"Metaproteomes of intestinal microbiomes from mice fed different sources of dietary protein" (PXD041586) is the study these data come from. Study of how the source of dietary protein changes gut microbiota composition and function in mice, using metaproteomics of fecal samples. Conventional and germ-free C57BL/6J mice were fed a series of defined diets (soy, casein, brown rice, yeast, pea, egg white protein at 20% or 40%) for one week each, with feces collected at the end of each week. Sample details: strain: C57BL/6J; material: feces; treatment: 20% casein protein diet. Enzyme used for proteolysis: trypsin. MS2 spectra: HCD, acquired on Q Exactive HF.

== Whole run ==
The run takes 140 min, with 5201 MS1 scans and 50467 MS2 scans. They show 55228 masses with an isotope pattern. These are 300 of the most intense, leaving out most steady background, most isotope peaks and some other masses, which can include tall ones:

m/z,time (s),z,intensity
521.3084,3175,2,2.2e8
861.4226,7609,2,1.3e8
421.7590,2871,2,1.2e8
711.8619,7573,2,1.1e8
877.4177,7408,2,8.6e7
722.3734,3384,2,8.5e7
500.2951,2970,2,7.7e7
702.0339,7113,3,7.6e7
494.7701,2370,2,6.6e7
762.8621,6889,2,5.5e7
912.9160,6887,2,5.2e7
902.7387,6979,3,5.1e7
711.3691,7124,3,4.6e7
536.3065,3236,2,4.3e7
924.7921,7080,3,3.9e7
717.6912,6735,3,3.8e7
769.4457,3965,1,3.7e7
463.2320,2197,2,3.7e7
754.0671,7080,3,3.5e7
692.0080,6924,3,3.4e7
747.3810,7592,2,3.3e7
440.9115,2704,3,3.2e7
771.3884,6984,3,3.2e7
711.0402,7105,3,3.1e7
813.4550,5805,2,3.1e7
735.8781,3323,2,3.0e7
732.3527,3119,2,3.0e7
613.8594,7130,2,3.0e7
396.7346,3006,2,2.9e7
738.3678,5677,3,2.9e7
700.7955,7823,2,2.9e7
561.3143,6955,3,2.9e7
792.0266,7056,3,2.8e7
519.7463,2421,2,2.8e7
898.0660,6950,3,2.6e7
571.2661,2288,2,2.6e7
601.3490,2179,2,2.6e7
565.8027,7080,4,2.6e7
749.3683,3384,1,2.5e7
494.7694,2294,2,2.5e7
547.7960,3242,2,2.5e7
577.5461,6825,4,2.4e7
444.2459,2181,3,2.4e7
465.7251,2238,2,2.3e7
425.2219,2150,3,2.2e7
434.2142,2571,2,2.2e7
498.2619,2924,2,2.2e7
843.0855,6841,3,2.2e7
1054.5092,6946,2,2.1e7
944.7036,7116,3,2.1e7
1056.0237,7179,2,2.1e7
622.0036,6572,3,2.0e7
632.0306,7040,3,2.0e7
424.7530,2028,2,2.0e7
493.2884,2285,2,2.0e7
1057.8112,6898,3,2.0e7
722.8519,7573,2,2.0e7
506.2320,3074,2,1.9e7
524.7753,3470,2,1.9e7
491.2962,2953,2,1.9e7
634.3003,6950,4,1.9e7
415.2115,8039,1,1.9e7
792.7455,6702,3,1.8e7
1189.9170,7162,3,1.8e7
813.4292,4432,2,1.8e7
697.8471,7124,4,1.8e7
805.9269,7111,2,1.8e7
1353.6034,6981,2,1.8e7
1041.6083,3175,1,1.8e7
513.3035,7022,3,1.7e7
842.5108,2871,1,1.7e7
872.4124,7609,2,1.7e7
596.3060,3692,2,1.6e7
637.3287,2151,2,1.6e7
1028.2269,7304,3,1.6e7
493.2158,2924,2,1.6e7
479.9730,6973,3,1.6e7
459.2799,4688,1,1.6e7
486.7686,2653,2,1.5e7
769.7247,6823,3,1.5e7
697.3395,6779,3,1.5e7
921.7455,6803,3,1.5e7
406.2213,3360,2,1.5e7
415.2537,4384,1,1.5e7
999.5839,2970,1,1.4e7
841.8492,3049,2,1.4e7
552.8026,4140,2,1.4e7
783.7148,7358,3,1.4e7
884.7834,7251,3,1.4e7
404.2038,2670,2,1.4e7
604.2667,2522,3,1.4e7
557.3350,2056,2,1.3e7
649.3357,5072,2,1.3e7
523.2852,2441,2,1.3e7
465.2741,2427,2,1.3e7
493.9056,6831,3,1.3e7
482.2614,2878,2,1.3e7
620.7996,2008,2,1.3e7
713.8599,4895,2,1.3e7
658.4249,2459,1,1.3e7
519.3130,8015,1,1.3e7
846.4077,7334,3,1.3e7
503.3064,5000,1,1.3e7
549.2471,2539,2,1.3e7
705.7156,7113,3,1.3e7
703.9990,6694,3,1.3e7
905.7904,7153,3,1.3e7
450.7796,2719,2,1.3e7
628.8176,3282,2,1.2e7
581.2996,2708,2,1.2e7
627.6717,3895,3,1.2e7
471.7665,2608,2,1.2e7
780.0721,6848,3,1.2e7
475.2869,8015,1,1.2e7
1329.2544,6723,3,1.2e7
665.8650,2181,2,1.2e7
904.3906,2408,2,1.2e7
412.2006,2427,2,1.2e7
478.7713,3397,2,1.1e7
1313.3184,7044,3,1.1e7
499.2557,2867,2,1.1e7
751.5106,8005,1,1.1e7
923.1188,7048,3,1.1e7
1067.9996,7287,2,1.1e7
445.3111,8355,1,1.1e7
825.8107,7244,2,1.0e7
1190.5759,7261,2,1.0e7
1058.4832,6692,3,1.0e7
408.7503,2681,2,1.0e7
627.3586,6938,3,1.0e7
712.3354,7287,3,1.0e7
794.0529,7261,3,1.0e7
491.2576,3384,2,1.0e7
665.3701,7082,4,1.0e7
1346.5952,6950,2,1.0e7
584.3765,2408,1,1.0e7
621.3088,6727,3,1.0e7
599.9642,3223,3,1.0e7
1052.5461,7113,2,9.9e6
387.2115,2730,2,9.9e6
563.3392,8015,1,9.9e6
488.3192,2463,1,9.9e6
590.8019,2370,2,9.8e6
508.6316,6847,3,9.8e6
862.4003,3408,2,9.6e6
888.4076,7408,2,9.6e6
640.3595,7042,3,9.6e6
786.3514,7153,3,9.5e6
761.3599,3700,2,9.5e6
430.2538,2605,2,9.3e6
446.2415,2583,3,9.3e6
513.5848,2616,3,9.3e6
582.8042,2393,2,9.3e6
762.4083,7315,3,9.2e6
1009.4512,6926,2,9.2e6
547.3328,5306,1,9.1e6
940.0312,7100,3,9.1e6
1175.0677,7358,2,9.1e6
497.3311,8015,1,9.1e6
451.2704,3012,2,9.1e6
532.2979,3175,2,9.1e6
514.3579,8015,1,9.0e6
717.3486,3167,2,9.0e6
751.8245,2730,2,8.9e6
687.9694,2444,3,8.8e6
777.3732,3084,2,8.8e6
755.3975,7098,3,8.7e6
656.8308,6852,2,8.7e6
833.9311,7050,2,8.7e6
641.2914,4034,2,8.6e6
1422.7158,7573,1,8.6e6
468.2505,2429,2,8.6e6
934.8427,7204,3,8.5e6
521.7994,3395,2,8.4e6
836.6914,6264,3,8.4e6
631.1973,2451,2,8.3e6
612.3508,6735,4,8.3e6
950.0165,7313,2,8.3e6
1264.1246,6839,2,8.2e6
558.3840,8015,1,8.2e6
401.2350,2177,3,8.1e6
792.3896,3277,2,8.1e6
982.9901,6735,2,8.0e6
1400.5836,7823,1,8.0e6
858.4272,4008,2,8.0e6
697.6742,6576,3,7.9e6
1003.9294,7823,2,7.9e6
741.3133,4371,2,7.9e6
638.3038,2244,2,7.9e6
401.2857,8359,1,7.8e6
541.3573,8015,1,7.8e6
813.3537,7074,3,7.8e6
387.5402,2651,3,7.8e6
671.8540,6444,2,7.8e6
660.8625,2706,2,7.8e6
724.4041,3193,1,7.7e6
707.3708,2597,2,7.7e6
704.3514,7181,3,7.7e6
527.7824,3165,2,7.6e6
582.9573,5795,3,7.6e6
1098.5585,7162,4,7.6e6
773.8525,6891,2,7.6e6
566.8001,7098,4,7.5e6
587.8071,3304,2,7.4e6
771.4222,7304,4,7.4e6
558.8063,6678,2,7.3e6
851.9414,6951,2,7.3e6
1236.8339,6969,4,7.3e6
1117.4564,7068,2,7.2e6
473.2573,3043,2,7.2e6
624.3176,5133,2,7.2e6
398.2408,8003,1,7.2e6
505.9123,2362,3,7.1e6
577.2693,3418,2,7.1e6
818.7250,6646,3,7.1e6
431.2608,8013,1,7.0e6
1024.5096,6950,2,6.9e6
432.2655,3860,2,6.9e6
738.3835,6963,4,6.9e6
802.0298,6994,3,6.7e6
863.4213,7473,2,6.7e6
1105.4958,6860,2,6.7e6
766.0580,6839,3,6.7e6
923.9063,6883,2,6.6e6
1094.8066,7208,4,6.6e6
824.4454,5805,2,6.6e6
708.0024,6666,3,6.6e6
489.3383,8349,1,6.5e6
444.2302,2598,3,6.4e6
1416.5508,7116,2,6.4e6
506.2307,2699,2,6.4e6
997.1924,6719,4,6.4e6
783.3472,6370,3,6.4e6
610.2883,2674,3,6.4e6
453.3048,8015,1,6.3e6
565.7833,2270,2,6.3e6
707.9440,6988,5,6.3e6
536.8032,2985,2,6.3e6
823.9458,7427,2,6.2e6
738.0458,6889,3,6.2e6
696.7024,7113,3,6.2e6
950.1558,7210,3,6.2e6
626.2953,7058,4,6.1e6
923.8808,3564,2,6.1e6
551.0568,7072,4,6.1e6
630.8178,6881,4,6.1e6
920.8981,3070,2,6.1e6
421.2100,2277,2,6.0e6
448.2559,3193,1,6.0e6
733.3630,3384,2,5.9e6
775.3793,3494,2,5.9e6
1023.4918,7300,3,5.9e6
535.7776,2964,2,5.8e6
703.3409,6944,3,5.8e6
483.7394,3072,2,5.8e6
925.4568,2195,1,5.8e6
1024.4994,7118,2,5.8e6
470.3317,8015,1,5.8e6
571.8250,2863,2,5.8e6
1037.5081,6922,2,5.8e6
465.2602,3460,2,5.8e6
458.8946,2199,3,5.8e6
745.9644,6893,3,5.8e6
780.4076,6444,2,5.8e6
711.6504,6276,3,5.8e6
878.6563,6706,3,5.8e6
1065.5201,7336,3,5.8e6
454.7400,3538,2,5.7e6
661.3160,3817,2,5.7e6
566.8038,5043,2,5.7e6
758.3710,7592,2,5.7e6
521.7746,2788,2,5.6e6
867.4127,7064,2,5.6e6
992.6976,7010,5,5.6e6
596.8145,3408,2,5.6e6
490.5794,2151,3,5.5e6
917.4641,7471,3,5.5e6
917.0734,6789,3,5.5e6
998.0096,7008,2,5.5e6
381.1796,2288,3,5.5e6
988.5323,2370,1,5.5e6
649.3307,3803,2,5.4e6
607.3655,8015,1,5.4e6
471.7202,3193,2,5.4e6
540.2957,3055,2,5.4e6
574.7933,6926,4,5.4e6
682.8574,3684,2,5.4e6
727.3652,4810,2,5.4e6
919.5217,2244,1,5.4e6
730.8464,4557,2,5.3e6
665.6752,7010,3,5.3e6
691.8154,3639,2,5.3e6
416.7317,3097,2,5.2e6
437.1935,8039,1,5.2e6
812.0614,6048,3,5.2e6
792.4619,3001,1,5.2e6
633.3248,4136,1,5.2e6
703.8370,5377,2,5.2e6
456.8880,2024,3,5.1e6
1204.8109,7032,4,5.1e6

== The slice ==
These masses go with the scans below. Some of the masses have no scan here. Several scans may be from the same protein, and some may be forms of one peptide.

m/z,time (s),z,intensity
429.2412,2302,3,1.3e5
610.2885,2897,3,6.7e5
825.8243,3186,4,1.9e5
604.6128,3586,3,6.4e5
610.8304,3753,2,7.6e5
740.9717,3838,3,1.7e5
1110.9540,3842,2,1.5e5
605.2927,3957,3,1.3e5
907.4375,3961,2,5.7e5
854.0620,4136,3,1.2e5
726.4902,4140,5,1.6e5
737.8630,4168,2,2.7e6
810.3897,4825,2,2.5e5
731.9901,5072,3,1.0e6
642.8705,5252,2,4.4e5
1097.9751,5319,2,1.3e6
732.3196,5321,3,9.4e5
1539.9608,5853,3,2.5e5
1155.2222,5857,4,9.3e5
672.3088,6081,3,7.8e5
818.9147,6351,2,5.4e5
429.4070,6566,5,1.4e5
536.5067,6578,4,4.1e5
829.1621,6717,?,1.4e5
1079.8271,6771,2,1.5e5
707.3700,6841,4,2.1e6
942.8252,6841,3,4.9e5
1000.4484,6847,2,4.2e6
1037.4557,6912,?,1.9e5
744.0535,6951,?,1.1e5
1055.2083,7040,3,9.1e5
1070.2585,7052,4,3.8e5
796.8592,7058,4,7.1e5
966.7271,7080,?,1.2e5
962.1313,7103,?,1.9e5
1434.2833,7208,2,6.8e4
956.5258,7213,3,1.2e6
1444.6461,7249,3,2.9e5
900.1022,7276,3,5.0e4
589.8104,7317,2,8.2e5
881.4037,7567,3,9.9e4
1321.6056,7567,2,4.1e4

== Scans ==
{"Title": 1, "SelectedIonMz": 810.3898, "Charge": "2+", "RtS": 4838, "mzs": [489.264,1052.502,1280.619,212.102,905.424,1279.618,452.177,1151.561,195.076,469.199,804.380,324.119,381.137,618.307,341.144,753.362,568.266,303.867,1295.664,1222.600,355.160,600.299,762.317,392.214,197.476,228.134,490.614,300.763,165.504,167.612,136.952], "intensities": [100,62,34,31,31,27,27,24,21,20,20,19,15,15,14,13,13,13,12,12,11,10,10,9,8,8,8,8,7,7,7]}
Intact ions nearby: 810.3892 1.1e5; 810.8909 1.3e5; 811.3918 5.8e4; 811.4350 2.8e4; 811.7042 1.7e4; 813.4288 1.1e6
Sequence: NPEGAVFTWEPSTGK, confident, 99%
Assigned peaks:
- y4, 392.21
- y5 +P, 489.26
- y6 +E, 618.31
- y7 +W, 804.38
- y8 +T, 905.42
- y9 +F, 1052.50
- y10 +V, 1151.56
- y11 +A, 1222.60
- y12 +G, 1279.62
- y14^2 +PE, 753.36
- b2 +NP, 212.10
- b3 +E, 341.14
- b5 +GA, 469.20
- b6 +V, 568.27
- y6-H2O, 600.30
- b2-NH3, 195.08
- b3-NH3, 324.12
- b4-NH3, 381.14
- b5-NH3, 452.18
- int GAV, 228.13
- int PEGA, 355.16
- y12 iso1, 1280.62

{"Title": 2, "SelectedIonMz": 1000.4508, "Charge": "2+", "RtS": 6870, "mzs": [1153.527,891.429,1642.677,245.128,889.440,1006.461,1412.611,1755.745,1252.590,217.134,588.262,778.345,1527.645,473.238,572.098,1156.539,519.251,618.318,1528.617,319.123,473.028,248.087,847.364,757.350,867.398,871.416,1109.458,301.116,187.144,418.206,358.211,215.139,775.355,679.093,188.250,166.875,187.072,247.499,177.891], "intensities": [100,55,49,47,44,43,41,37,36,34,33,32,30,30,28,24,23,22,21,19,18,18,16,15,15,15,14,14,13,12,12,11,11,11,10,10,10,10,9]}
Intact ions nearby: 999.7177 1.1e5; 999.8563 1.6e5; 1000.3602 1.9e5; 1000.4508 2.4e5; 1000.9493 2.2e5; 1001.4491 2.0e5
Sequence: PFLDDC[Carbamidomethyl]VFDLC[Carbamidomethyl]VTGGER, confident, 99%
Assigned peaks:
- y4, 418.21
- y5 +T, 519.25
- y6 +V, 618.32
- y7 +C[Carbamidomethyl], 778.35
- y8 +L, 891.43
- y9 +D, 1006.46
- y10 +F, 1153.53
- y11 +V, 1252.59
- y12 +C[Carbamidomethyl], 1412.61
- y13 +D, 1527.65
- y14 +D, 1642.68
- y15 +L, 1755.75
- b2 +PF, 245.13
- b3 +L, 358.21
- b4 +D, 473.24
- b5 +D, 588.26
- b7 +C[Carbamidomethyl]V, 847.36
- b9 +FD, 1109.46
- a2, 217.13
- int GE, 187.07

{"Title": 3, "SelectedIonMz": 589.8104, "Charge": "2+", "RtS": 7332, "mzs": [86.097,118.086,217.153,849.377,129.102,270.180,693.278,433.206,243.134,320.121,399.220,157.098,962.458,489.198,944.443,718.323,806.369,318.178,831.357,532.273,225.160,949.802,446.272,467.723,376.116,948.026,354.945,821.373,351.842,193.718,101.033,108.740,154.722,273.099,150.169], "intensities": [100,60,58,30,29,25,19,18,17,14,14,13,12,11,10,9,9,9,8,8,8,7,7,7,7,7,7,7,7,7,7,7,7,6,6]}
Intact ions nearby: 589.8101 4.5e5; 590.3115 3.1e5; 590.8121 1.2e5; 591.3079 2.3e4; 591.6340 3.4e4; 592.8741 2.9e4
Sequence: GVIEMDFGLVV, confident, 99%
Assigned peaks:
- y1 +V, 118.09
- y2 +V, 217.15
- b2 +GV, 157.10
- b3 +I, 270.18
- b4 +E, 399.22
- b8, 849.38
- b9 +L, 962.46
- b8-H2O, 831.36
- b9-H2O, 944.44
- a2, 129.10
- int IE, 243.13
- int FGL, 318.18
- int DFG, 320.12
- int EMD, 376.12
- int DFGL, 433.21
- int IEMD, 489.20
- imm L/I, 86.10

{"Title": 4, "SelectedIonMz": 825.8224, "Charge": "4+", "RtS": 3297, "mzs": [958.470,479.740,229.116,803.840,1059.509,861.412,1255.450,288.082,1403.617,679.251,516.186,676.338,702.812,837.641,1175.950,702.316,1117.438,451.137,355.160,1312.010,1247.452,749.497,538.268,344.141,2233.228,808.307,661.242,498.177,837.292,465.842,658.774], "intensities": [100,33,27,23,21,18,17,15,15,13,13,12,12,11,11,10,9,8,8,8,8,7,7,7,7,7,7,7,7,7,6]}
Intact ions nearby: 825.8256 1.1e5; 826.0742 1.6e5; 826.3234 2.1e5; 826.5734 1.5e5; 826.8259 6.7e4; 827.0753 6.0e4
Sequence: LDDGDYLC[Carbamidomethyl]DDGC[Carbamidomethyl]HNSC[Carbamidomethyl]PSC[Carbamidomethyl]TPGQTQHYK, probable, 90%
Assigned peaks:
- y5, 676.34
- y7 +GQ, 861.41
- y8 +P, 958.47
- y8^2, 479.74
- y9 +T, 1059.51
- y12 +PSC[Carbamidomethyl], 1403.62
- y12^2, 702.32
- y19^2, 1117.44
- b2 +LD, 229.12
- b3 +D, 344.14
- b5 +GD, 516.19
- b6 +Y, 679.25
- b5-H2O, 498.18
- b6-H2O, 661.24
- int DDG, 288.08
- y12^2 iso1, 702.81

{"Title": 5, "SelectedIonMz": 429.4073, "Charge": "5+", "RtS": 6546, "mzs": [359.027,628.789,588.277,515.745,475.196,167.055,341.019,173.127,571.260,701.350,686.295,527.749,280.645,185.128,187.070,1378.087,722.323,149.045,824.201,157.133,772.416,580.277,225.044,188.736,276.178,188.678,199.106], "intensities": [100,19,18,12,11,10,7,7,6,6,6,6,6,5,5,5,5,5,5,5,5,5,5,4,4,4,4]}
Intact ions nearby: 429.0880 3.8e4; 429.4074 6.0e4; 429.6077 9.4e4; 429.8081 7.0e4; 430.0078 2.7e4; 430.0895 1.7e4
Sequence: KEC[Carbamidomethyl]GILADPEGPFREC[Carbamidomethyl]HK, probable, 90%
Assigned peaks:
- y8^2, 515.75
- y9^2 +E, 580.28
- y10^2 +P, 628.79
- b4, 475.20
- b5 +I, 588.28
- b7 +LA, 772.42
- b5-NH3, 571.26

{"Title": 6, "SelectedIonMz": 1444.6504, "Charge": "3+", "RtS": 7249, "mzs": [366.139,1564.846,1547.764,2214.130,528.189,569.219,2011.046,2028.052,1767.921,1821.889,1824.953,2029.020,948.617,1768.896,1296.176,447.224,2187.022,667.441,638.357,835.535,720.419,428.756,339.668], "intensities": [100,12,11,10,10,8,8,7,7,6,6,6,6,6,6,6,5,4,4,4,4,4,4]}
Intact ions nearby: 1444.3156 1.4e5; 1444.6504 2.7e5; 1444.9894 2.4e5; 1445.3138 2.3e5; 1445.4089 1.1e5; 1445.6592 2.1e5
Sequence: unidentified

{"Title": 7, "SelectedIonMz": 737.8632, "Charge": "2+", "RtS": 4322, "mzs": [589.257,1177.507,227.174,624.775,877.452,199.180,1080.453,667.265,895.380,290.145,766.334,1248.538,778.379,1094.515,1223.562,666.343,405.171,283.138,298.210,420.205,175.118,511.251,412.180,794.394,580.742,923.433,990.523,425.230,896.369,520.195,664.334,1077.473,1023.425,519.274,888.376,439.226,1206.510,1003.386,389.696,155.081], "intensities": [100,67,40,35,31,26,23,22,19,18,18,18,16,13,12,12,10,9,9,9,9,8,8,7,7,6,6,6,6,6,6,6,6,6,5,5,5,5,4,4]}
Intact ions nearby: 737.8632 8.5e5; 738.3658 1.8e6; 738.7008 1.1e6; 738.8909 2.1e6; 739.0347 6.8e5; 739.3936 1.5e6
Sequence: LLAPGQEVFDDDR, confident, 99%
Assigned peaks:
- y1 +R, 175.12
- y2 +D, 290.15
- y3 +D, 405.17
- y4 +D, 520.20
- y5 +F, 667.27
- y6 +V, 766.33
- y7 +E, 895.38
- y8 +Q, 1023.43
- y9 +G, 1080.45
- y10 +P, 1177.51
- y10^2, 589.26
- y11 +A, 1248.54
- y11^2, 624.78
- b2 +LL, 227.17
- b3 +A, 298.21
- y10-NH3^2, 580.74
- a2, 199.18
- int PG, 155.08
- int PGQ, 283.14
- int PGQE, 412.18
- int PGQEV, 511.25
Probably mixed in: LGEHNINVLEGNEQFVDSAK/3 at m/z 738.37, with y4 420.21, y5 519.27, b6 664.33, y6 666.34, b7 778.38, b8 877.45

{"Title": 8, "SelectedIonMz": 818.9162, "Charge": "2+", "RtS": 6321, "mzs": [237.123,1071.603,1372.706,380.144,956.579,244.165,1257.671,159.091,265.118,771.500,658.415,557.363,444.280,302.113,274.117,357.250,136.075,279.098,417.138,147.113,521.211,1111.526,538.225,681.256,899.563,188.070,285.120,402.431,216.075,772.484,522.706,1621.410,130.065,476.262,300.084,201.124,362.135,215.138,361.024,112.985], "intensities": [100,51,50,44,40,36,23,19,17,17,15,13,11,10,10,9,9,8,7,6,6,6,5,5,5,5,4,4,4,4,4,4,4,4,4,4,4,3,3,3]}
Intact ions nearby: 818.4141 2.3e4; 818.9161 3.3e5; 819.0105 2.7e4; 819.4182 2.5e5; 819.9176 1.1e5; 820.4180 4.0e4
Sequence: TYDWDGQLTLSLPK, confident, 99%
Assigned peaks:
- y1 +K, 147.11
- y2 +P, 244.17
- y3 +L, 357.25
- y4 +S, 444.28
- y5 +L, 557.36
- y6 +T, 658.42
- y7 +L, 771.50
- y8 +Q, 899.56
- y9 +G, 956.58
- y10 +D, 1071.60
- y11 +W, 1257.67
- y12 +D, 1372.71
- b2 +TY, 265.12
- b3 +D, 380.14
- b5 +WD, 681.26
- b3-H2O, 362.14
- a2, 237.12
- int LS, 201.12
- int LT, 215.14
- int DW-CO, 274.12
- int YD, 279.10
- int DW, 302.11
- int DWD, 417.14
- imm Y, 136.08
- imm W, 159.09

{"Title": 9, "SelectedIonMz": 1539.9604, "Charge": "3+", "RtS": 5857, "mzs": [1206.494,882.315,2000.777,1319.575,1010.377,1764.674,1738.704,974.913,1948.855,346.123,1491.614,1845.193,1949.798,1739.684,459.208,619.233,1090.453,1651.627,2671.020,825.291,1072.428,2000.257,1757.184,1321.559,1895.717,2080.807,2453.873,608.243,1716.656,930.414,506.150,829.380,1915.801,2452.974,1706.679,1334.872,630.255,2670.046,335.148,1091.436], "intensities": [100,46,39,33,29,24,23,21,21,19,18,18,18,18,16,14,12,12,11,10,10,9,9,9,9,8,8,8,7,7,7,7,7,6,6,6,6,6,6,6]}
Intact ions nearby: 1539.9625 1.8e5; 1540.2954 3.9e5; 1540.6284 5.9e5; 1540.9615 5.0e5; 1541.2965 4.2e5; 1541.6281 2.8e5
Sequence: SEELC[Carbamidomethyl]PLTC[Carbamidomethyl]PPNSHYEQC[Carbamidomethyl]SYGC[Carbamidomethyl]PLSC[Carbamidomethyl]GDLPVQGGC[Carbamidomethyl]GSEC[Carbamidomethyl]R, probable, 90%
Assigned peaks:
- y2 +C[Carbamidomethyl]R, 335.15
- y5 +GSE, 608.24
- y7 +GC[Carbamidomethyl], 825.29
- y8 +G, 882.32
- y9 +Q, 1010.38
- y11 +PV, 1206.49
- y12 +L, 1319.58
- y14 +GD, 1491.61
- y16 +SC[Carbamidomethyl], 1738.70
- y18 +PL, 1948.86
- y18^2, 974.91
- b3 +SEE, 346.12
- b4 +L, 459.21
- b5 +C[Carbamidomethyl], 619.23
- b7 +PL, 829.38
- b8 +T, 930.41
- b9 +C[Carbamidomethyl], 1090.45
- b20, 2452.97
- b22 +GC[Carbamidomethyl], 2670.05
- b29^2, 1706.68
- y10-H2O, 1091.44
- b9-H2O, 1072.43
- int PLSC[Carbamidomethyl]GD, 630.26

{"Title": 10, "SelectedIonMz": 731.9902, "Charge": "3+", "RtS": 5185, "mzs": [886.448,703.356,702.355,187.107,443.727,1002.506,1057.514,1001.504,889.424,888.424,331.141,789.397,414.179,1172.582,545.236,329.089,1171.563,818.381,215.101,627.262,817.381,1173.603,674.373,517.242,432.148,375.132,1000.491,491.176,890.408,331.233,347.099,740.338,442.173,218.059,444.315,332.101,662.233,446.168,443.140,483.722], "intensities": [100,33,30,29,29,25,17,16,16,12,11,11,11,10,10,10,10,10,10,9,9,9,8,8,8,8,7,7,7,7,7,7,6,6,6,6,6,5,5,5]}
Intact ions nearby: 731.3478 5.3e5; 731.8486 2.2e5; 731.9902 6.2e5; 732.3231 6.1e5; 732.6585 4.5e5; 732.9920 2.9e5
Sequence: DVC[Carbamidomethyl]GLC[Carbamidomethyl]GNFNGNPDDDLALK, confident, 99%
Assigned peaks:
- y3 +ALK, 331.23
- y4 +L, 444.32
- y6 +DD, 674.37
- y7 +D, 789.40
- y8 +P, 886.45
- y8^2, 443.73
- y9 +N, 1000.49
- y10 +G, 1057.51
- y11 +N, 1171.56
- b2 +DV, 215.10
- b3 +C[Carbamidomethyl], 375.13
- b5 +GL, 545.24
- a2, 187.11
- a5, 517.24
- int C[Carbamidomethyl]G, 218.06
- int C[Carbamidomethyl]GL, 331.14
- int C[Carbamidomethyl]GN, 332.10
- int PDDD, 443.14
- int PDDDLA, 627.26
Probably mixed in: EC[Carbamidomethyl]GILADPEGPFR/2 at m/z 730.85, with b3 347.10, y6 702.36, y7 817.38, y9 1001.50

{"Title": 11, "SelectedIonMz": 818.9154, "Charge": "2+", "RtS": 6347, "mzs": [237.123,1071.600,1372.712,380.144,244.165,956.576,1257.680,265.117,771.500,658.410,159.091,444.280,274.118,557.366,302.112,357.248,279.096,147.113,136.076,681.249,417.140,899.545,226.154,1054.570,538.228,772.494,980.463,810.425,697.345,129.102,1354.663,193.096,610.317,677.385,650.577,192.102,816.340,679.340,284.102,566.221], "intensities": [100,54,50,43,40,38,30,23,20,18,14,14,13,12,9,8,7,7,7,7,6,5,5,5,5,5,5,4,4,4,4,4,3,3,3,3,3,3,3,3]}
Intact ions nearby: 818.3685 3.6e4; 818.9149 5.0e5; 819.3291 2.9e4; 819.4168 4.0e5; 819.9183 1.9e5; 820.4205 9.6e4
Same precursor as scan 8 and at about the same time. The peaks in common include that scan's y5, y6, y7, y8, y9, y10, y11 and y12.
Sequence: TYDWDGQLTLSLPK, confident, 99%
Assigned peaks:
- y1 +K, 147.11
- y2 +P, 244.17
- y3 +L, 357.25
- y4 +S, 444.28
- y5 +L, 557.37
- y6 +T, 658.41
- y7 +L, 771.50
- y8 +Q, 899.55
- y9 +G, 956.58
- y10 +D, 1071.60
- y11 +W, 1257.68
- y12 +D, 1372.71
- b2 +TY, 265.12
- b3 +D, 380.14
- b4 +W, 566.22
- b5 +D, 681.25
- y1-H2O, 129.10
- y2-H2O, 226.15
- y10-NH3, 1054.57
- a2, 237.12
- a4, 538.23
- int DW-CO, 274.12
- int YD, 279.10
- int DW, 302.11
- int DWD, 417.14
- imm Y, 136.08
- imm W, 159.09

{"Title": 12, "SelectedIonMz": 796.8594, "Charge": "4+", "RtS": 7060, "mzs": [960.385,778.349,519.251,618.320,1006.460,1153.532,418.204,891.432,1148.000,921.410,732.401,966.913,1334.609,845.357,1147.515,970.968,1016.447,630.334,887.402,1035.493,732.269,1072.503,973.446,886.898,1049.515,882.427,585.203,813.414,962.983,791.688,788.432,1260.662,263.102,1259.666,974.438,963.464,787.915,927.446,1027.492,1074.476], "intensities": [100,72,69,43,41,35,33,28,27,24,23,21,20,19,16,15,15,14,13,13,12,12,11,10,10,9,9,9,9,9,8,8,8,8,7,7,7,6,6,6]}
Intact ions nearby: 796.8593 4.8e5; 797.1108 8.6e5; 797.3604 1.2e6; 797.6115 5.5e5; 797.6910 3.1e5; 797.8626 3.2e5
Against scan 2, the neutral mass is about 1184.52 Da heavier. The peaks in common include scan 2's y4, y5, y6, y7, y8, y9 and y10.
Sequence: SAC[Carbamidomethyl]HEFLDPKPFLDDC[Carbamidomethyl]VFDLC[Carbamidomethyl]VTGGER, confident, 99%
Assigned peaks:
- y4, 418.20
- y5 +T, 519.25
- y6 +V, 618.32
- y7 +C[Carbamidomethyl], 778.35
- y8 +L, 891.43
- y9 +D, 1006.46
- y10 +F, 1153.53
- b5, 585.20
- b6 +F, 732.27
- b7 +L, 845.36
- b8 +D, 960.39
- b15^2, 886.90
- b16^2 +C[Carbamidomethyl], 966.91
- b17^2 +V, 1016.45
- int FD, 263.10
- b15^2 iso1, 887.40

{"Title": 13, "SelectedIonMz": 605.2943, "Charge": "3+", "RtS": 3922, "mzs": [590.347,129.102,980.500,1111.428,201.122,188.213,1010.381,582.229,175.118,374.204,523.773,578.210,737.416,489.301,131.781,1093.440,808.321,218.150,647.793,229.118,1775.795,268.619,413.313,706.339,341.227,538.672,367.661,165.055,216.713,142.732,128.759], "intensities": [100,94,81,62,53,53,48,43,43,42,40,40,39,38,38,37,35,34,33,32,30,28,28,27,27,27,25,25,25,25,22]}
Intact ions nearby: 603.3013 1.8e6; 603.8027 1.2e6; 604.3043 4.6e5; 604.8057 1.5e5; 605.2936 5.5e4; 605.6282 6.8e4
Sequence: C[Pyro-carbamidomethyl]TVTHPESDTLTGTIAK, unlikely, 35%
Assigned peaks:
- y2 +AK, 218.15
- y5 +GTI, 489.30
- y6 +T, 590.35
- b5, 582.23
- b7 +PE, 808.32
- b9 +SD, 1010.38
- b10 +T, 1111.43
- y1-H2O, 129.10
- y2-NH3, 201.12

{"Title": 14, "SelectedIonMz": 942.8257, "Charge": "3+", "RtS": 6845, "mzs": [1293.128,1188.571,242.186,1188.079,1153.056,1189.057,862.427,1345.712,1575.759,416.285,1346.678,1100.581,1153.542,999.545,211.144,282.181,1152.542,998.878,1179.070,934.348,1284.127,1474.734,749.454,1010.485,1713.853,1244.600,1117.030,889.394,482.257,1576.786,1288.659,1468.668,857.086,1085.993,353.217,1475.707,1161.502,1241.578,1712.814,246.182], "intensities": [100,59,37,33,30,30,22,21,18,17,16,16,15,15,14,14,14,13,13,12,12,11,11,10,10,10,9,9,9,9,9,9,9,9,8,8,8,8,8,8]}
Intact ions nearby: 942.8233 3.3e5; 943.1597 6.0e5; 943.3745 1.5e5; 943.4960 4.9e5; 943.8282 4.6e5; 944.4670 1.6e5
Sequence: LKPIAAEVYEHTEGSTTSYYAVAVVK, confident, 99%
Assigned peaks:
- y2 +VK, 246.18
- y4 +AV, 416.29
- y7 +YAV, 749.45
- y9 +SY, 999.55
- y10 +T, 1100.58
- y12 +ST, 1288.66
- y13 +G, 1345.71
- y14 +E, 1474.73
- y15 +T, 1575.76
- y16 +H, 1712.81
- y20^2, 1117.03
- y21^2 +A, 1152.54
- y22^2 +A, 1188.08
- y23^2 +I, 1244.60
- y24^2 +P, 1293.13
- y24^3, 862.43
- b2 +LK, 242.19
- y22-H2O^2, 1179.07
- y24-H2O^2, 1284.13
- b7-H2O^2, 353.22
- int PI, 211.14
- int PIA, 282.18
- int PIAAE, 482.26
- y22^2 iso1, 1188.57

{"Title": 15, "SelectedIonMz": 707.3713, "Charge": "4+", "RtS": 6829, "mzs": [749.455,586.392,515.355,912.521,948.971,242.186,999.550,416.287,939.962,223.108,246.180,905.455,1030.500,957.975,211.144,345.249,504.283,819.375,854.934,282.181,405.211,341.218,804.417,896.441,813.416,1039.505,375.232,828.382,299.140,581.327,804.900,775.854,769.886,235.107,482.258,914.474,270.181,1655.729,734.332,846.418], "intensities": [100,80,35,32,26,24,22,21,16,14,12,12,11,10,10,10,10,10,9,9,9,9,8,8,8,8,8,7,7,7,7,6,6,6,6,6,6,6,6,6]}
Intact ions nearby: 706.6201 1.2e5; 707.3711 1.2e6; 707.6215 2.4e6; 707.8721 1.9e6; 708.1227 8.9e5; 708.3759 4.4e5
Same neutral mass as scan 14, in a different charge state and at about the same time. The peaks in common include scan 14's b2, y2, y4, y7 and y9.
Sequence: LKPIAAEVYEHTEGSTTSYYAVAVVK, probable, 90%
Assigned peaks:
- y2 +VK, 246.18
- y3 +V, 345.25
- y4 +A, 416.29
- y5 +V, 515.36
- y6 +A, 586.39
- y7 +Y, 749.46
- y7^2, 375.23
- y8 +Y, 912.52
- y9 +S, 999.55
- b2 +LK, 242.19
- b15^2, 813.42
- b18^2 +TTS, 957.98
- b19^2 +Y, 1039.51
- b15-NH3^2, 804.90
- b16-H2O^2, 854.93
- b17-H2O^2, 905.46
- b18-H2O^2, 948.97
- b19-H2O^2, 1030.50
- int PI, 211.14
- int YA, 235.11
- int VAV, 270.18
- int PIA, 282.18
- int AVAV, 341.22
- int YAVA, 405.21
- int PIAAE, 482.26
- int PIAAEV, 581.33

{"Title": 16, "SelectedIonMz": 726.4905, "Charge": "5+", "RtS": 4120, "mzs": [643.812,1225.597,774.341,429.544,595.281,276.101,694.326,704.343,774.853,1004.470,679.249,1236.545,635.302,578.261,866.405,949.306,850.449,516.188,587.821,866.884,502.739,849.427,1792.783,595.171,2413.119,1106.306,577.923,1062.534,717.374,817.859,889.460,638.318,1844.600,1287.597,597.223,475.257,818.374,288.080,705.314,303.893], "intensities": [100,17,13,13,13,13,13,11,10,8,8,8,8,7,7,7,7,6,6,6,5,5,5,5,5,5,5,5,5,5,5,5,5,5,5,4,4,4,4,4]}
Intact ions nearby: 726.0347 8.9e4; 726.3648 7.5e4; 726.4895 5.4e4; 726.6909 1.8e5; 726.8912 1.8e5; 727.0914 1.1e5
Against scan 4, this peptide measures about 328.16 Da heavier. Recurring here: that scan's b5 and b6. Moved by the same mass, divided by the ion's charge: scan 4's y8^2 to 643.81 (y11^2 here), y12^2 to 866.41 (y15^2 here).
Sequence: LDDGDYLC[Carbamidomethyl]DDGC[Carbamidomethyl]HNSC[Carbamidomethyl]PSC[Carbamidomethyl]TPGQTQHYKGDR, probable, 90%
Assigned peaks:
- y4, 475.26
- y5 +Y, 638.32
- y8 +TQH, 1004.47
- y8^2, 502.74
- y10^2 +GQ, 595.28
- y11^2 +P, 643.81
- y11^3, 429.54
- y12^2 +T, 694.33
- y13^2 +C[Carbamidomethyl], 774.34
- y14^2 +S, 817.86
- y15^2 +P, 866.41
- y15^3, 577.92
- b5, 516.19
- b6 +Y, 679.25
- b16^2, 949.31
- y11-NH3^2, 635.30
- int DDG, 288.08
- y15^3 iso1, 578.26

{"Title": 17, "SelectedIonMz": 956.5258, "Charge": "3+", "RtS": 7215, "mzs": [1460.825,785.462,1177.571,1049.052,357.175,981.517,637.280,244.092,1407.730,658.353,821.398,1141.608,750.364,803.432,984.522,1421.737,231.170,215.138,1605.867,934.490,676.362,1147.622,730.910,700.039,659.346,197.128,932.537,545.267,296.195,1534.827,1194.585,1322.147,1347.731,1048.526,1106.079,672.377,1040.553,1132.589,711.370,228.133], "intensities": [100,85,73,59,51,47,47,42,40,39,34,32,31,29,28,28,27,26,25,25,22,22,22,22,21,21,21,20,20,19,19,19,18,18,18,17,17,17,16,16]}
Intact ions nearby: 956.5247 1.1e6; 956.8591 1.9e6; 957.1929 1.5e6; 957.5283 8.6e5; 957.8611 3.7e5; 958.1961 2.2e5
Sequence: ITVNTFPPQVHLLPPPSEELALNELV, probable, 90%
Assigned peaks:
- y2 +LV, 231.17
- y13, 1407.73
- b2 +IT, 215.14
- b6, 676.36
- b12, 1347.73
- b13 +L, 1460.83
- b13^2, 730.91
- b18^2, 984.52
- b19^2 +E, 1049.05
- b2-H2O, 197.13
- b3-H2O, 296.20
- b6-H2O, 658.35
- b6-NH3, 659.35
- b21-NH3^2, 1132.59
- int QV, 228.13
- int NE, 244.09
- int LNE, 357.18
- int PPPSEE, 637.28
- int PPQVHL, 672.38

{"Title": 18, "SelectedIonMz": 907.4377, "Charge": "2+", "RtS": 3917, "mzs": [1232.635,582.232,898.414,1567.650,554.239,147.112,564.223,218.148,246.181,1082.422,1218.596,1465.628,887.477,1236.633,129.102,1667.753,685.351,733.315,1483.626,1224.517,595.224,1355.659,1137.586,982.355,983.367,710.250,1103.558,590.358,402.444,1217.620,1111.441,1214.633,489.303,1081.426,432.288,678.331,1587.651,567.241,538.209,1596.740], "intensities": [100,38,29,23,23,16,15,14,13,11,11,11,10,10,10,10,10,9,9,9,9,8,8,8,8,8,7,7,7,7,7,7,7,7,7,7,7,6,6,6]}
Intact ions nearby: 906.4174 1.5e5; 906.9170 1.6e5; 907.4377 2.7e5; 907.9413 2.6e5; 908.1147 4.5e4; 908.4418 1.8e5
Sequence: C[Pyro-carbamidomethyl]TVTHPESDTLTGTIAK, likely, 70%
Assigned peaks:
- y1 +K, 147.11
- y2 +A, 218.15
- y4 +TI, 432.29
- y5 +G, 489.30
- y6 +T, 590.36
- y12, 1232.64
- y13^2 +H, 685.35
- b5, 582.23
- b10, 1111.44
- b11 +L, 1224.52
- b14 +TGT, 1483.63
- b15 +I, 1596.74
- b16 +A, 1667.75
- y1-H2O, 129.10
- y12-H2O, 1214.63
- b5-H2O, 564.22
- b14-H2O, 1465.63
- b14-H2O^2, 733.32
- a5, 554.24
- precursor-H2O^2, 898.41

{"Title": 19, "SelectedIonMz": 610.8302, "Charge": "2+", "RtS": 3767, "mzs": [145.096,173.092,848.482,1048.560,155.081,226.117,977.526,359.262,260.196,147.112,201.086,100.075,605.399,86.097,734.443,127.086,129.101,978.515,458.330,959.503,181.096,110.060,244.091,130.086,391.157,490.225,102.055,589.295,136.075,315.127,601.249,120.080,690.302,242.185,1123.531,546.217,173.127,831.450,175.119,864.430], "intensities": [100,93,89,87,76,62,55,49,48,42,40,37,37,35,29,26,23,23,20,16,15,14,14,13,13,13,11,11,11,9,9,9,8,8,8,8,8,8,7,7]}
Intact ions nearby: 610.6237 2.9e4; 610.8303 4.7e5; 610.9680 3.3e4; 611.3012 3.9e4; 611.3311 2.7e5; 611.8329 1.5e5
Sequence: unassigned

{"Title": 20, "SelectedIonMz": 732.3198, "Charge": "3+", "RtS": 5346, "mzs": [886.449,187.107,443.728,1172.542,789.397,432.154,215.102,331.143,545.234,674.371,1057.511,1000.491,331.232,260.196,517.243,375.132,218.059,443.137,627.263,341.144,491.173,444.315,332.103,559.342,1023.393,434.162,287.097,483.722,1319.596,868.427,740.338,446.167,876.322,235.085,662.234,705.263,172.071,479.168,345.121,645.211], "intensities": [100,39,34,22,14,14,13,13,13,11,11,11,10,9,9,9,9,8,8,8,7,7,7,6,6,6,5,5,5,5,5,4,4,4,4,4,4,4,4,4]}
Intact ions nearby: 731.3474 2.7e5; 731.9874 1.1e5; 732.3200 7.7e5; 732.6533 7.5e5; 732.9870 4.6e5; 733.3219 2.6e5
Relative to scan 10, the neutral mass is about 0.99 Da heavier. The peaks in common include scan 10's y3, y4, y6, y7, y8, y8^2, y9 and y10. Shifted by that mass: that scan's y11 to 1172.54.
Sequence: DVC[Carbamidomethyl]GLC[Carbamidomethyl]GNFN[Deamidated]GNPDDDLALK, confident, 99%
Assigned peaks:
- y2 +LK, 260.20
- y3 +A, 331.23
- y4 +L, 444.32
- y5 +D, 559.34
- y6 +D, 674.37
- y7 +D, 789.40
- y8 +P, 886.45
- y8^2, 443.73
- y9 +N, 1000.49
- y10 +G, 1057.51
- y11 +N[Deamidated], 1172.54
- y12 +F, 1319.60
- b2 +DV, 215.10
- b3 +C[Carbamidomethyl], 375.13
- b4 +G, 432.15
- b5 +L, 545.23
- b6 +C[Carbamidomethyl], 705.26
- b8 +GN, 876.32
- b9 +F, 1023.39
- y8-H2O, 868.43
- a2, 187.11
- a5, 517.24
- int GN, 172.07
- int C[Carbamidomethyl]G, 218.06
- int N[Deamidated]GN, 287.10
- int C[Carbamidomethyl]GL, 331.14
- int C[Carbamidomethyl]GN, 332.10
- int GNFN[Deamidated], 434.16
- int PDDD, 443.14
- int C[Carbamidomethyl]GNF, 479.17
- int C[Carbamidomethyl]GLC[Carbamidomethyl], 491.17
- int PDDDLA, 627.26

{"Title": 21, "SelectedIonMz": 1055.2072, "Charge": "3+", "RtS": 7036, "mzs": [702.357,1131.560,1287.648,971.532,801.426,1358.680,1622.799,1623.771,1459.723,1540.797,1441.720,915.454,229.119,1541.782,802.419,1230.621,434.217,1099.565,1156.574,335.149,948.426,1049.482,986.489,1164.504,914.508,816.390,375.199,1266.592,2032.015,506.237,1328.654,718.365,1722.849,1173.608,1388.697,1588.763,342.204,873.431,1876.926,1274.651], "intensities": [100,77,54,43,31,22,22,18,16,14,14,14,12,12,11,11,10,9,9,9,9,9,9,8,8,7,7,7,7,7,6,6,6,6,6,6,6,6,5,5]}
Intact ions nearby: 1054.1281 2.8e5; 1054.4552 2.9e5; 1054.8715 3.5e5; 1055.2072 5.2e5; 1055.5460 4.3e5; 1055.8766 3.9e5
Sequence: IMKGEADAVALDGGLVYTAGVC[Carbamidomethyl]GLVPVMAER at M+1, confident, 99%
Assigned peaks:
- y3 +AER, 375.20
- y4 +M, 506.24
- y6 +PV, 702.36
- y7 +V, 801.43
- y8 +L, 914.51
- y9 +G, 971.53
- y10 +C[Carbamidomethyl], 1131.56
- y11 +V, 1230.62
- y12 +G, 1287.65
- y13 +A, 1358.68
- y14 +T, 1459.72
- y15 +Y, 1622.80
- b8, 816.39
- b9 +V, 915.45
- b10 +A, 986.49
- b11 +L, 1099.57
- b14 +DGG, 1328.65
- b15 +L, 1441.72
- b16 +V, 1540.80
- b21, 2032.02
- int LD, 229.12

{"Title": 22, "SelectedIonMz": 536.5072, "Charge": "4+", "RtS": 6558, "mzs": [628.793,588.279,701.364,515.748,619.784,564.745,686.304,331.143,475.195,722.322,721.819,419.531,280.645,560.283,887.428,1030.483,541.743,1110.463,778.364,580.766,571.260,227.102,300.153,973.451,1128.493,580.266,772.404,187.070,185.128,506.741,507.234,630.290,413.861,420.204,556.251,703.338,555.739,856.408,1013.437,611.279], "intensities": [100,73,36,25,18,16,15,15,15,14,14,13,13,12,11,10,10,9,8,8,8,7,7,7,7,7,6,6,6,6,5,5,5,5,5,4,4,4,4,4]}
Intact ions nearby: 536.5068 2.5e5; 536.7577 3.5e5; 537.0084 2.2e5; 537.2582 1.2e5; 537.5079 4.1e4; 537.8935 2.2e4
Same neutral mass as scan 5, at another charge and at about the same time. Recurring here: scan 5's b4, b5, b7, y8^2, y9^2 and y10^2.
Sequence: KEC[Carbamidomethyl]GILADPEGPFREC[Carbamidomethyl]HK, probable, 90%
Assigned peaks:
- y7, 973.45
- y8 +G, 1030.48
- y8^2, 515.75
- y9^2 +E, 580.27
- y10^2 +P, 628.79
- y10^3, 419.53
- y11^2 +D, 686.30
- y12^2 +A, 721.82
- y13^2 +L, 778.36
- b4, 475.20
- b5 +I, 588.28
- b6 +L, 701.36
- b7 +A, 772.40
- b8 +D, 887.43
- y8-H2O^2, 506.74
- y8-NH3^2, 507.23
- y10-H2O^2, 619.78
- b5-NH3, 571.26
- a5, 560.28
- int LA, 185.13
- int AD, 187.07
- int PE, 227.10
- int LAD, 300.15
- int C[Carbamidomethyl]GI, 331.14
- y9^2 iso1, 580.77
- y12^2 iso1, 722.32

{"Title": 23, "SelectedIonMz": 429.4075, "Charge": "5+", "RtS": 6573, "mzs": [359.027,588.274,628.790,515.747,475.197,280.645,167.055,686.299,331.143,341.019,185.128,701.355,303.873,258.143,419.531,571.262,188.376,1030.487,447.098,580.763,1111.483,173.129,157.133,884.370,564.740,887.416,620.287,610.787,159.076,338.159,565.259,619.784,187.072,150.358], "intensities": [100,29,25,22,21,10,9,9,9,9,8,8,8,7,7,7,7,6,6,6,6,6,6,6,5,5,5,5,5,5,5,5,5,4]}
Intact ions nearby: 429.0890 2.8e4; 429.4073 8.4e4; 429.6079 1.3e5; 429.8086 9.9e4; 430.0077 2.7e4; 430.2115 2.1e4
The same precursor as scan 5 and at about the same time. The peaks in common include that scan's b4, b5, y8^2 and y10^2.
Sequence: KEC[Carbamidomethyl]GILADPEGPFREC[Carbamidomethyl]HK, probable, 90%
Assigned peaks:
- y8, 1030.49
- y8^2, 515.75
- y10^2 +PE, 628.79
- y10^3, 419.53
- y11^2 +D, 686.30
- b2 +KE, 258.14
- b4 +C[Carbamidomethyl]G, 475.20
- b5 +I, 588.27
- b6 +L, 701.36
- b8 +AD, 887.42
- y10-H2O^2, 619.78
- y10-NH3^2, 620.29
- b5-NH3, 571.26
- int LA-CO, 157.13
- int AD-CO, 159.08
- int LA, 185.13
- int AD, 187.07
- int C[Carbamidomethyl]GI, 331.14

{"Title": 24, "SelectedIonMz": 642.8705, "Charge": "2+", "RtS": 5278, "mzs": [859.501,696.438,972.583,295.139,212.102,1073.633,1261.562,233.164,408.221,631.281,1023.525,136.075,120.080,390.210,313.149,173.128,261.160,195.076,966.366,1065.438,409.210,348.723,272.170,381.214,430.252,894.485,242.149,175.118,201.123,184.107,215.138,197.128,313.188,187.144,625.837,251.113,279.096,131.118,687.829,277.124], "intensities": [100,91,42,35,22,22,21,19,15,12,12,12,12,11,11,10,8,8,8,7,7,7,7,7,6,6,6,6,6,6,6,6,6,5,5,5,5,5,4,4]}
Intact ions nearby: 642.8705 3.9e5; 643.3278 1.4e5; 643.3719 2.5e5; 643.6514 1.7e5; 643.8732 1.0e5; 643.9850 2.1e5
Sequence: NPTIYPLTLPR, confident, 99%
Assigned peaks:
- y1 +R, 175.12
- y2 +P, 272.17
- y6, 696.44
- y6^2, 348.72
- y7 +Y, 859.50
- y7^2, 430.25
- y8 +I, 972.58
- y9 +T, 1073.63
- b2 +NP, 212.10
- b3 +T, 313.15
- b2-NH3, 195.08
- b3-H2O, 295.14
- b4-H2O, 408.22
- b4-NH3, 409.21
- a2, 184.11
- int TI-CO, 187.14
- int TI-H2O, 197.13
- int TI, 215.14
- imm Y, 136.08

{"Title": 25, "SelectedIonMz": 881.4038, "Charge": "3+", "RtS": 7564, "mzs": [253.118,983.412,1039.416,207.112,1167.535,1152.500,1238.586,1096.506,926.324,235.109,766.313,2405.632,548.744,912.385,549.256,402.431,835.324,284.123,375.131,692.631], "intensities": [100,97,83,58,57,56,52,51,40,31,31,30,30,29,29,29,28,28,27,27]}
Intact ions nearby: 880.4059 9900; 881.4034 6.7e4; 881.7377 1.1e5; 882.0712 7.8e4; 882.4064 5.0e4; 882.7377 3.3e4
Sequence: DC[Carbamidomethyl]VYDLC[Carbamidomethyl]LLPGQSGPLC[Carbamidomethyl]DALAAYA, probable, 90%
Assigned peaks:
- y2 +YA, 253.12
- b3 +DC[Carbamidomethyl]V, 375.13
- b6 +YDL, 766.31
- b7 +C[Carbamidomethyl], 926.32
- b8 +L, 1039.42
- b9 +L, 1152.50

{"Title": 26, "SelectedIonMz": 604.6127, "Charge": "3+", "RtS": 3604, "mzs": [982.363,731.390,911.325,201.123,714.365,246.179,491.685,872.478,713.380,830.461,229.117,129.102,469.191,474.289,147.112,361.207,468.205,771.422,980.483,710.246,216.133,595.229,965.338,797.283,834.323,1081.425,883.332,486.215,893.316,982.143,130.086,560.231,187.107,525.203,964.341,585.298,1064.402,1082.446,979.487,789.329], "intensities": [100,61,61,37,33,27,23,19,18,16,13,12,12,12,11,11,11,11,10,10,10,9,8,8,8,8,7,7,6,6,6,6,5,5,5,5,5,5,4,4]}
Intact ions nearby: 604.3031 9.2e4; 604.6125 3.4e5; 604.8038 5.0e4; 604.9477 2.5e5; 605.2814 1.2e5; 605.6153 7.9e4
Sequence: C[Carbamidomethyl]SVQ[Ammonia-loss]HDSNAVQELDVK, likely, 70%
Assigned peaks:
- y1 +K, 147.11
- y2 +V, 246.18
- y3 +D, 361.21
- y4 +L, 474.29
- y6 +QE, 731.39
- y7 +V, 830.46
- b5, 595.23
- b6 +D, 710.25
- b7 +S, 797.28
- b8 +N, 911.33
- b9 +A, 982.36
- b9^2, 491.69
- b10 +V, 1081.43
- y1-H2O, 129.10
- y1-NH3, 130.09
- y6-H2O, 713.38
- y6-NH3, 714.37
- b8-H2O, 893.32
- b9-NH3, 965.34
- b10-NH3, 1064.40
- a8, 883.33
- int SV, 187.11
- int LD-CO, 201.12
- int LD, 229.12
- int QELD, 486.22

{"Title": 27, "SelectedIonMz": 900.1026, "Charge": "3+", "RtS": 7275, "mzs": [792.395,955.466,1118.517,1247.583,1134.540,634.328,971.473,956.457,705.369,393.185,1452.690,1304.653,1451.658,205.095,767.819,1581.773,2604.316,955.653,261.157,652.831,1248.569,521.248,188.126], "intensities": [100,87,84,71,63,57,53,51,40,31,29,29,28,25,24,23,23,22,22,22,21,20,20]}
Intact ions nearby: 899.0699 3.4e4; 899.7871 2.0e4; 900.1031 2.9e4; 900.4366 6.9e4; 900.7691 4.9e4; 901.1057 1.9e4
Sequence: VPSLMDSQLYLGFEYYSAIQSMR, confident, 99%
Assigned peaks:
- y3 +SMR, 393.19
- y4 +Q, 521.25
- y5 +I, 634.33
- y6 +A, 705.37
- y7 +S, 792.40
- y8 +Y, 955.47
- y9 +Y, 1118.52
- y10 +E, 1247.58
- y12 +GF, 1451.66
- b9, 971.47
- b10 +Y, 1134.54
- b12 +LG, 1304.65
- int GF, 205.10

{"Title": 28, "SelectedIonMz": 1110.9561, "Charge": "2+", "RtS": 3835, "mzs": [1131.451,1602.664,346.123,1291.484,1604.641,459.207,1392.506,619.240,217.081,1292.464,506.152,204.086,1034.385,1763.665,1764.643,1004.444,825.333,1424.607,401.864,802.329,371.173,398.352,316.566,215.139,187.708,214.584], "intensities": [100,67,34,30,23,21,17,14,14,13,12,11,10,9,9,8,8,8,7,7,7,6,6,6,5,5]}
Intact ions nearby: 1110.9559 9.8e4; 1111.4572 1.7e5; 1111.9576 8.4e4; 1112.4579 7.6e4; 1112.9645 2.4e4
Compared with scan 9, this peptide measures about 2396.96 Da lighter. The peaks in common include scan 9's b3, b4 and b5.
Sequence: SEELC[Carbamidomethyl]PLTC[Carbamidomethyl]PPNSHYEQC[Carbamidomethyl], probable, 90%
Assigned peaks:
- y8, 1034.39
- y9 +P, 1131.45
- y10 +C[Carbamidomethyl], 1291.48
- y11 +T, 1392.51
- y13 +PL, 1602.66
- b2 +SE, 217.08
- b3 +E, 346.12
- b4 +L, 459.21
- b5 +C[Carbamidomethyl], 619.24
- int LT, 215.14
- int LC[Carbamidomethyl]P, 371.17

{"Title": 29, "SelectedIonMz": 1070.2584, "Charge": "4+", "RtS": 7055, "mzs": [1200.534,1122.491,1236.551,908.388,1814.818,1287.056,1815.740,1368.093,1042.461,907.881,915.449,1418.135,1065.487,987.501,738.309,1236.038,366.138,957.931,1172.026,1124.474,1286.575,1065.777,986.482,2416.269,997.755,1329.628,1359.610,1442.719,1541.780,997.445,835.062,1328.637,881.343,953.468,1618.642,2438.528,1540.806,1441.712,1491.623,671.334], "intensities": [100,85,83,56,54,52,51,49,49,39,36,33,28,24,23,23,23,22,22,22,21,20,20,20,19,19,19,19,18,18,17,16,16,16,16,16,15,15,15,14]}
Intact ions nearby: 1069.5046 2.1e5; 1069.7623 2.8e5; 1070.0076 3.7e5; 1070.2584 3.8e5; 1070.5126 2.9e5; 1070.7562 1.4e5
Sequence: IMKGEADAVALDGGLVYTAGVC[Carbamidomethyl]GLVPVMAERYDDESQC[Carbamidomethyl]SK at M+3, probable, 90%
Assigned peaks:
- y6, 738.31
- y13, 1618.64
- y15^2 +PV, 907.88
- y18^2 +GLV, 1042.46
- y19^2 +C[Carbamidomethyl], 1122.49
- y20^2 +V, 1172.03
- y21^2 +G, 1200.53
- y22^2 +A, 1236.04
- y23^2 +T, 1286.58
- y24^2 +Y, 1368.09
- b9, 915.45
- b10 +A, 986.48
- b14, 1328.64
- b15 +L, 1441.71
- b16 +V, 1540.81
- y24-NH3^2, 1359.61
- y34-NH3^2, 1814.82
- y15^2 iso1, 908.39
- b15 iso1, 1442.72

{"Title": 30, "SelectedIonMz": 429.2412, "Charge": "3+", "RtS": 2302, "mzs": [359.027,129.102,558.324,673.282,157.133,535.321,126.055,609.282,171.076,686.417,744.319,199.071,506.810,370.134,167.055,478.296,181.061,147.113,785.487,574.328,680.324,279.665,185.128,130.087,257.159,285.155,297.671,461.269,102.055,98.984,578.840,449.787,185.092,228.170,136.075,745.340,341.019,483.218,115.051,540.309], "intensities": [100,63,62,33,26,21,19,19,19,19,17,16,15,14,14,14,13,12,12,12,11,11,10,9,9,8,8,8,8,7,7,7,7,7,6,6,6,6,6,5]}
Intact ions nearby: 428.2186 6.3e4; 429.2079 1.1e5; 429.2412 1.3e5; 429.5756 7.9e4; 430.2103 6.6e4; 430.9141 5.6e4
Sequence: ESGGGLVKPGGSLK, confident, 99%
Assigned peaks:
- y1 +K, 147.11
- y5, 461.27
- y6 +P, 558.32
- y6^2, 279.67
- y7 +K, 686.42
- y8 +V, 785.49
- y9^2 +L, 449.79
- y10^2 +G, 478.30
- y11^2 +G, 506.81
- y12^2 +G, 535.32
- y13^2 +S, 578.84
- y1-H2O, 129.10
- y1-NH3, 130.09
- y6-H2O, 540.31
- b2-H2O, 199.07
- b5-H2O, 370.13
- b6-H2O, 483.22
- a1, 102.06
- int GGGL, 285.16

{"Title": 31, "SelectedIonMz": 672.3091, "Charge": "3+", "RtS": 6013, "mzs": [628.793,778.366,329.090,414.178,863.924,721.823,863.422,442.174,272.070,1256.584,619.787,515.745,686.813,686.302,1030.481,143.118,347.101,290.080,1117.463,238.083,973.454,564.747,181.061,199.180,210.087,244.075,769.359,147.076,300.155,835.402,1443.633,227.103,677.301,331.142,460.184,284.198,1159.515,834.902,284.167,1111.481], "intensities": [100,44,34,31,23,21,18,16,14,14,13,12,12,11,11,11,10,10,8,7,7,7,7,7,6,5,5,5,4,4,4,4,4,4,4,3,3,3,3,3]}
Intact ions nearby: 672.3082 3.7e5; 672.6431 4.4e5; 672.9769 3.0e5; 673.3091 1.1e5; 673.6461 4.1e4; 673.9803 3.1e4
Against scan 22, this peptide measures about 128.09 Da lighter. The peaks in common include that scan's y7, y8, y8^2, y10^2, y11^2, y12^2 and y13^2. Shifted by that mass: scan 22's b4 to 347.10 (b3 here), b5 to 460.18 (b4 here).
Sequence: EC[Carbamidomethyl]GILADPEGPFREC[Carbamidomethyl]HK, confident, 99%
Assigned peaks:
- y2 +HK, 284.17
- y7, 973.45
- y8 +G, 1030.48
- y8^2, 515.75
- y9 +E, 1159.52
- y10 +P, 1256.58
- y10^2, 628.79
- y11^2 +D, 686.30
- y12^2 +A, 721.82
- y13^2 +L, 778.37
- y14^2 +I, 834.90
- y15^2 +G, 863.42
- b2 +EC[Carbamidomethyl], 290.08
- b3 +G, 347.10
- b4 +I, 460.18
- y10-H2O^2, 619.79
- y11-H2O^2, 677.30
- y13-H2O^2, 769.36
- b2-H2O, 272.07
- b3-H2O, 329.09
- b4-H2O, 442.17
- int PE, 227.10
- int GIL, 284.20
- int LAD, 300.16
- int C[Carbamidomethyl]GI, 331.14
- y14^2 iso1, 835.40
- y15^2 iso1, 863.92

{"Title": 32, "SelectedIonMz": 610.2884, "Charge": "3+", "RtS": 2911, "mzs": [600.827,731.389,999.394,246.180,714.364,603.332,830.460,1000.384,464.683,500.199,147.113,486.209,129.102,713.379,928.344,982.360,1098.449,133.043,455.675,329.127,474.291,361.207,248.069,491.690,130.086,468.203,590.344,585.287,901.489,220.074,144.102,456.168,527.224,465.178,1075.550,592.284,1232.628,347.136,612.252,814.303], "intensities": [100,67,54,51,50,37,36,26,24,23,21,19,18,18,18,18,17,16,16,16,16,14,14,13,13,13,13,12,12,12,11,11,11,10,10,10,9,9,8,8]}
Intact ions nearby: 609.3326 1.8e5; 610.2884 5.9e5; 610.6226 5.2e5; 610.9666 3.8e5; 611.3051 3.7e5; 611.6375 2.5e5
Sequence: C[Carbamidomethyl]SVQHDSNAVQELDVK, confident, 99%
Assigned peaks:
- y1 +K, 147.11
- y2 +V, 246.18
- y3 +D, 361.21
- y4 +L, 474.29
- y5 +E, 603.33
- y6 +Q, 731.39
- y7 +V, 830.46
- y8 +A, 901.49
- b2 +C[Carbamidomethyl]S, 248.07
- b3 +V, 347.14
- b5 +QH, 612.25
- b7 +DS, 814.30
- b8 +N, 928.34
- b8^2, 464.68
- b9 +A, 999.39
- b9^2, 500.20
- b10 +V, 1098.45
- y1-H2O, 129.10
- y1-NH3, 130.09
- y6-H2O, 713.38
- y6-NH3, 714.36
- b3-H2O, 329.13
- b8-H2O^2, 455.68
- b8-NH3^2, 456.17
- b9-NH3, 982.36
- b9-NH3^2, 491.69
- a1, 133.04
- a2, 220.07

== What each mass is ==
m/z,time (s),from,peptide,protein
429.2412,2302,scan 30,ESGGGLVKPGGSLK,Igh-VJ558
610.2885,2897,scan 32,C[Carbamidomethyl]SVQHDSNAVQELDVK,Igh-VJ558
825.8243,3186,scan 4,LDDGDYLC[Carbamidomethyl]DDGC[Carbamidomethyl]HNSC[Carbamidomethyl]PSC[Carbamidomethyl]TPGQTQHYK,Fcgbp
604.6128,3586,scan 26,C[Carbamidomethyl]SVQ[Ammonia-loss]HDSNAVQELDVK (uncertain),"Igh-VJ558, if the peptide is right"
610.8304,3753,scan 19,no label,-
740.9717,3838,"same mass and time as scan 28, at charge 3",SEELC[Carbamidomethyl]PLTC[Carbamidomethyl]PPNSHYEQC[Carbamidomethyl],Fcgbp
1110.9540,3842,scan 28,SEELC[Carbamidomethyl]PLTC[Carbamidomethyl]PPNSHYEQC[Carbamidomethyl],Fcgbp
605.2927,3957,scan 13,C[Pyro-carbamidomethyl]TVTHPESDTLTGTIAK (only a guess),"Igh-VJ558, if the peptide is right"
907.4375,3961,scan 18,C[Pyro-carbamidomethyl]TVTHPESDTLTGTIAK (uncertain),"Igh-VJ558, if the peptide is right"
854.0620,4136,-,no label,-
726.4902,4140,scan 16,LDDGDYLC[Carbamidomethyl]DDGC[Carbamidomethyl]HNSC[Carbamidomethyl]PSC[Carbamidomethyl]TPGQTQHYKGDR,Fcgbp
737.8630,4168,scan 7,LLAPGQEVFDDDR,Fcgbp
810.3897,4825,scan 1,NPEGAVFTWEPSTGK,Igh-VJ558
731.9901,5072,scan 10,DVC[Carbamidomethyl]GLC[Carbamidomethyl]GNFNGNPDDDLALK,Fcgbp
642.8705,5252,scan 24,NPTIYPLTLPR,Igh-VJ558
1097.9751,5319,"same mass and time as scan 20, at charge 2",DVC[Carbamidomethyl]GLC[Carbamidomethyl]GNFN[Deamidated]GNPDDDLALK,Fcgbp
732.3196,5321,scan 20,DVC[Carbamidomethyl]GLC[Carbamidomethyl]GNFN[Deamidated]GNPDDDLALK,Fcgbp
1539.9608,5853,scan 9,SEELC[Carbamidomethyl]PLTC[Carbamidomethyl]PPNSHYEQC[Carbamidomethyl]SYGC[Carbamidomethyl]PLSC[Carbamidomethyl]GDLPVQGGC[Carbamidomethyl]GSEC[Carbamidomethyl]R,Fcgbp
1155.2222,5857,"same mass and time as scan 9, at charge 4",SEELC[Carbamidomethyl]PLTC[Carbamidomethyl]PPNSHYEQC[Carbamidomethyl]SYGC[Carbamidomethyl]PLSC[Carbamidomethyl]GDLPVQGGC[Carbamidomethyl]GSEC[Carbamidomethyl]R,Fcgbp
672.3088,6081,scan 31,EC[Carbamidomethyl]GILADPEGPFREC[Carbamidomethyl]HK,Fcgbp
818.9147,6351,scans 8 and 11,TYDWDGQLTLSLPK,Fcgbp
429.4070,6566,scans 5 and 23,KEC[Carbamidomethyl]GILADPEGPFREC[Carbamidomethyl]HK,Fcgbp
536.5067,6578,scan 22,KEC[Carbamidomethyl]GILADPEGPFREC[Carbamidomethyl]HK,Fcgbp
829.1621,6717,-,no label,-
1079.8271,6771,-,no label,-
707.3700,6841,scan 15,LKPIAAEVYEHTEGSTTSYYAVAVVK,Ovotransferrin (P02789)
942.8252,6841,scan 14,LKPIAAEVYEHTEGSTTSYYAVAVVK,Ovotransferrin (P02789)
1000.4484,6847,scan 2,PFLDDC[Carbamidomethyl]VFDLC[Carbamidomethyl]VTGGER,Fcgbp
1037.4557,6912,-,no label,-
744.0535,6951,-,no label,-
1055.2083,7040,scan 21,IMKGEADAVALDGGLVYTAGVC[Carbamidomethyl]GLVPVMAER at M+1,Ovotransferrin (P02789)
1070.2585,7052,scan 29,IMKGEADAVALDGGLVYTAGVC[Carbamidomethyl]GLVPVMAERYDDESQC[Carbamidomethyl]SK at M+3,Ovotransferrin (P02789)
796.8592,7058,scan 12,SAC[Carbamidomethyl]HEFLDPKPFLDDC[Carbamidomethyl]VFDLC[Carbamidomethyl]VTGGER,Fcgbp
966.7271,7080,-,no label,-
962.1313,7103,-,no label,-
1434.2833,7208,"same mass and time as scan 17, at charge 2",ITVNTFPPQVHLLPPPSEELALNELV,Igh-VJ558
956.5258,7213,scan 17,ITVNTFPPQVHLLPPPSEELALNELV,Igh-VJ558
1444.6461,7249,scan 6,no label,-
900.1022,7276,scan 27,VPSLMDSQLYLGFEYYSAIQSMR,Ovotransferrin (P02789)
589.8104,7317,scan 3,GVIEMDFGLVV,Fcgbp
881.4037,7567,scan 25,DC[Carbamidomethyl]VYDLC[Carbamidomethyl]LLPGQSGPLC[Carbamidomethyl]DALAAYA,Fcgbp
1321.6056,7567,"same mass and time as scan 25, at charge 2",DC[Carbamidomethyl]VYDLC[Carbamidomethyl]LLPGQSGPLC[Carbamidomethyl]DALAAYA,Fcgbp

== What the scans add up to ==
- Scans 1, 17, 24, 30 and 32: 5 peptides of Igh protein (Igh-VJ558, Q99KA4, Mus musculus). These scans cover residues 25-38, 148-158, 227-242, 288-302 and 355-380 of its 487 residues. Scans 13, 18 and 26 may belong here too.
- Scans 2, 3, 4, 5, 7, 8, 9, 10, 11, 12, 16, 20, 22, 23, 25, 28 and 31: 13 peptides of Mucin-2 (Fcgbp, E9Q9C6, Mus musculus). These scans cover residues 161-185, 226-256, 269-295, 391-403, 582-601, 647-664, 674-697 and 712-751 of its 2583 residues.
- Scans 14, 15, 21, 27 and 29: 4 peptides of Ovotransferrin (P02789, Gallus gallus). These scans cover residues 93-118, 329-351 and 403-442 of its 705 residues.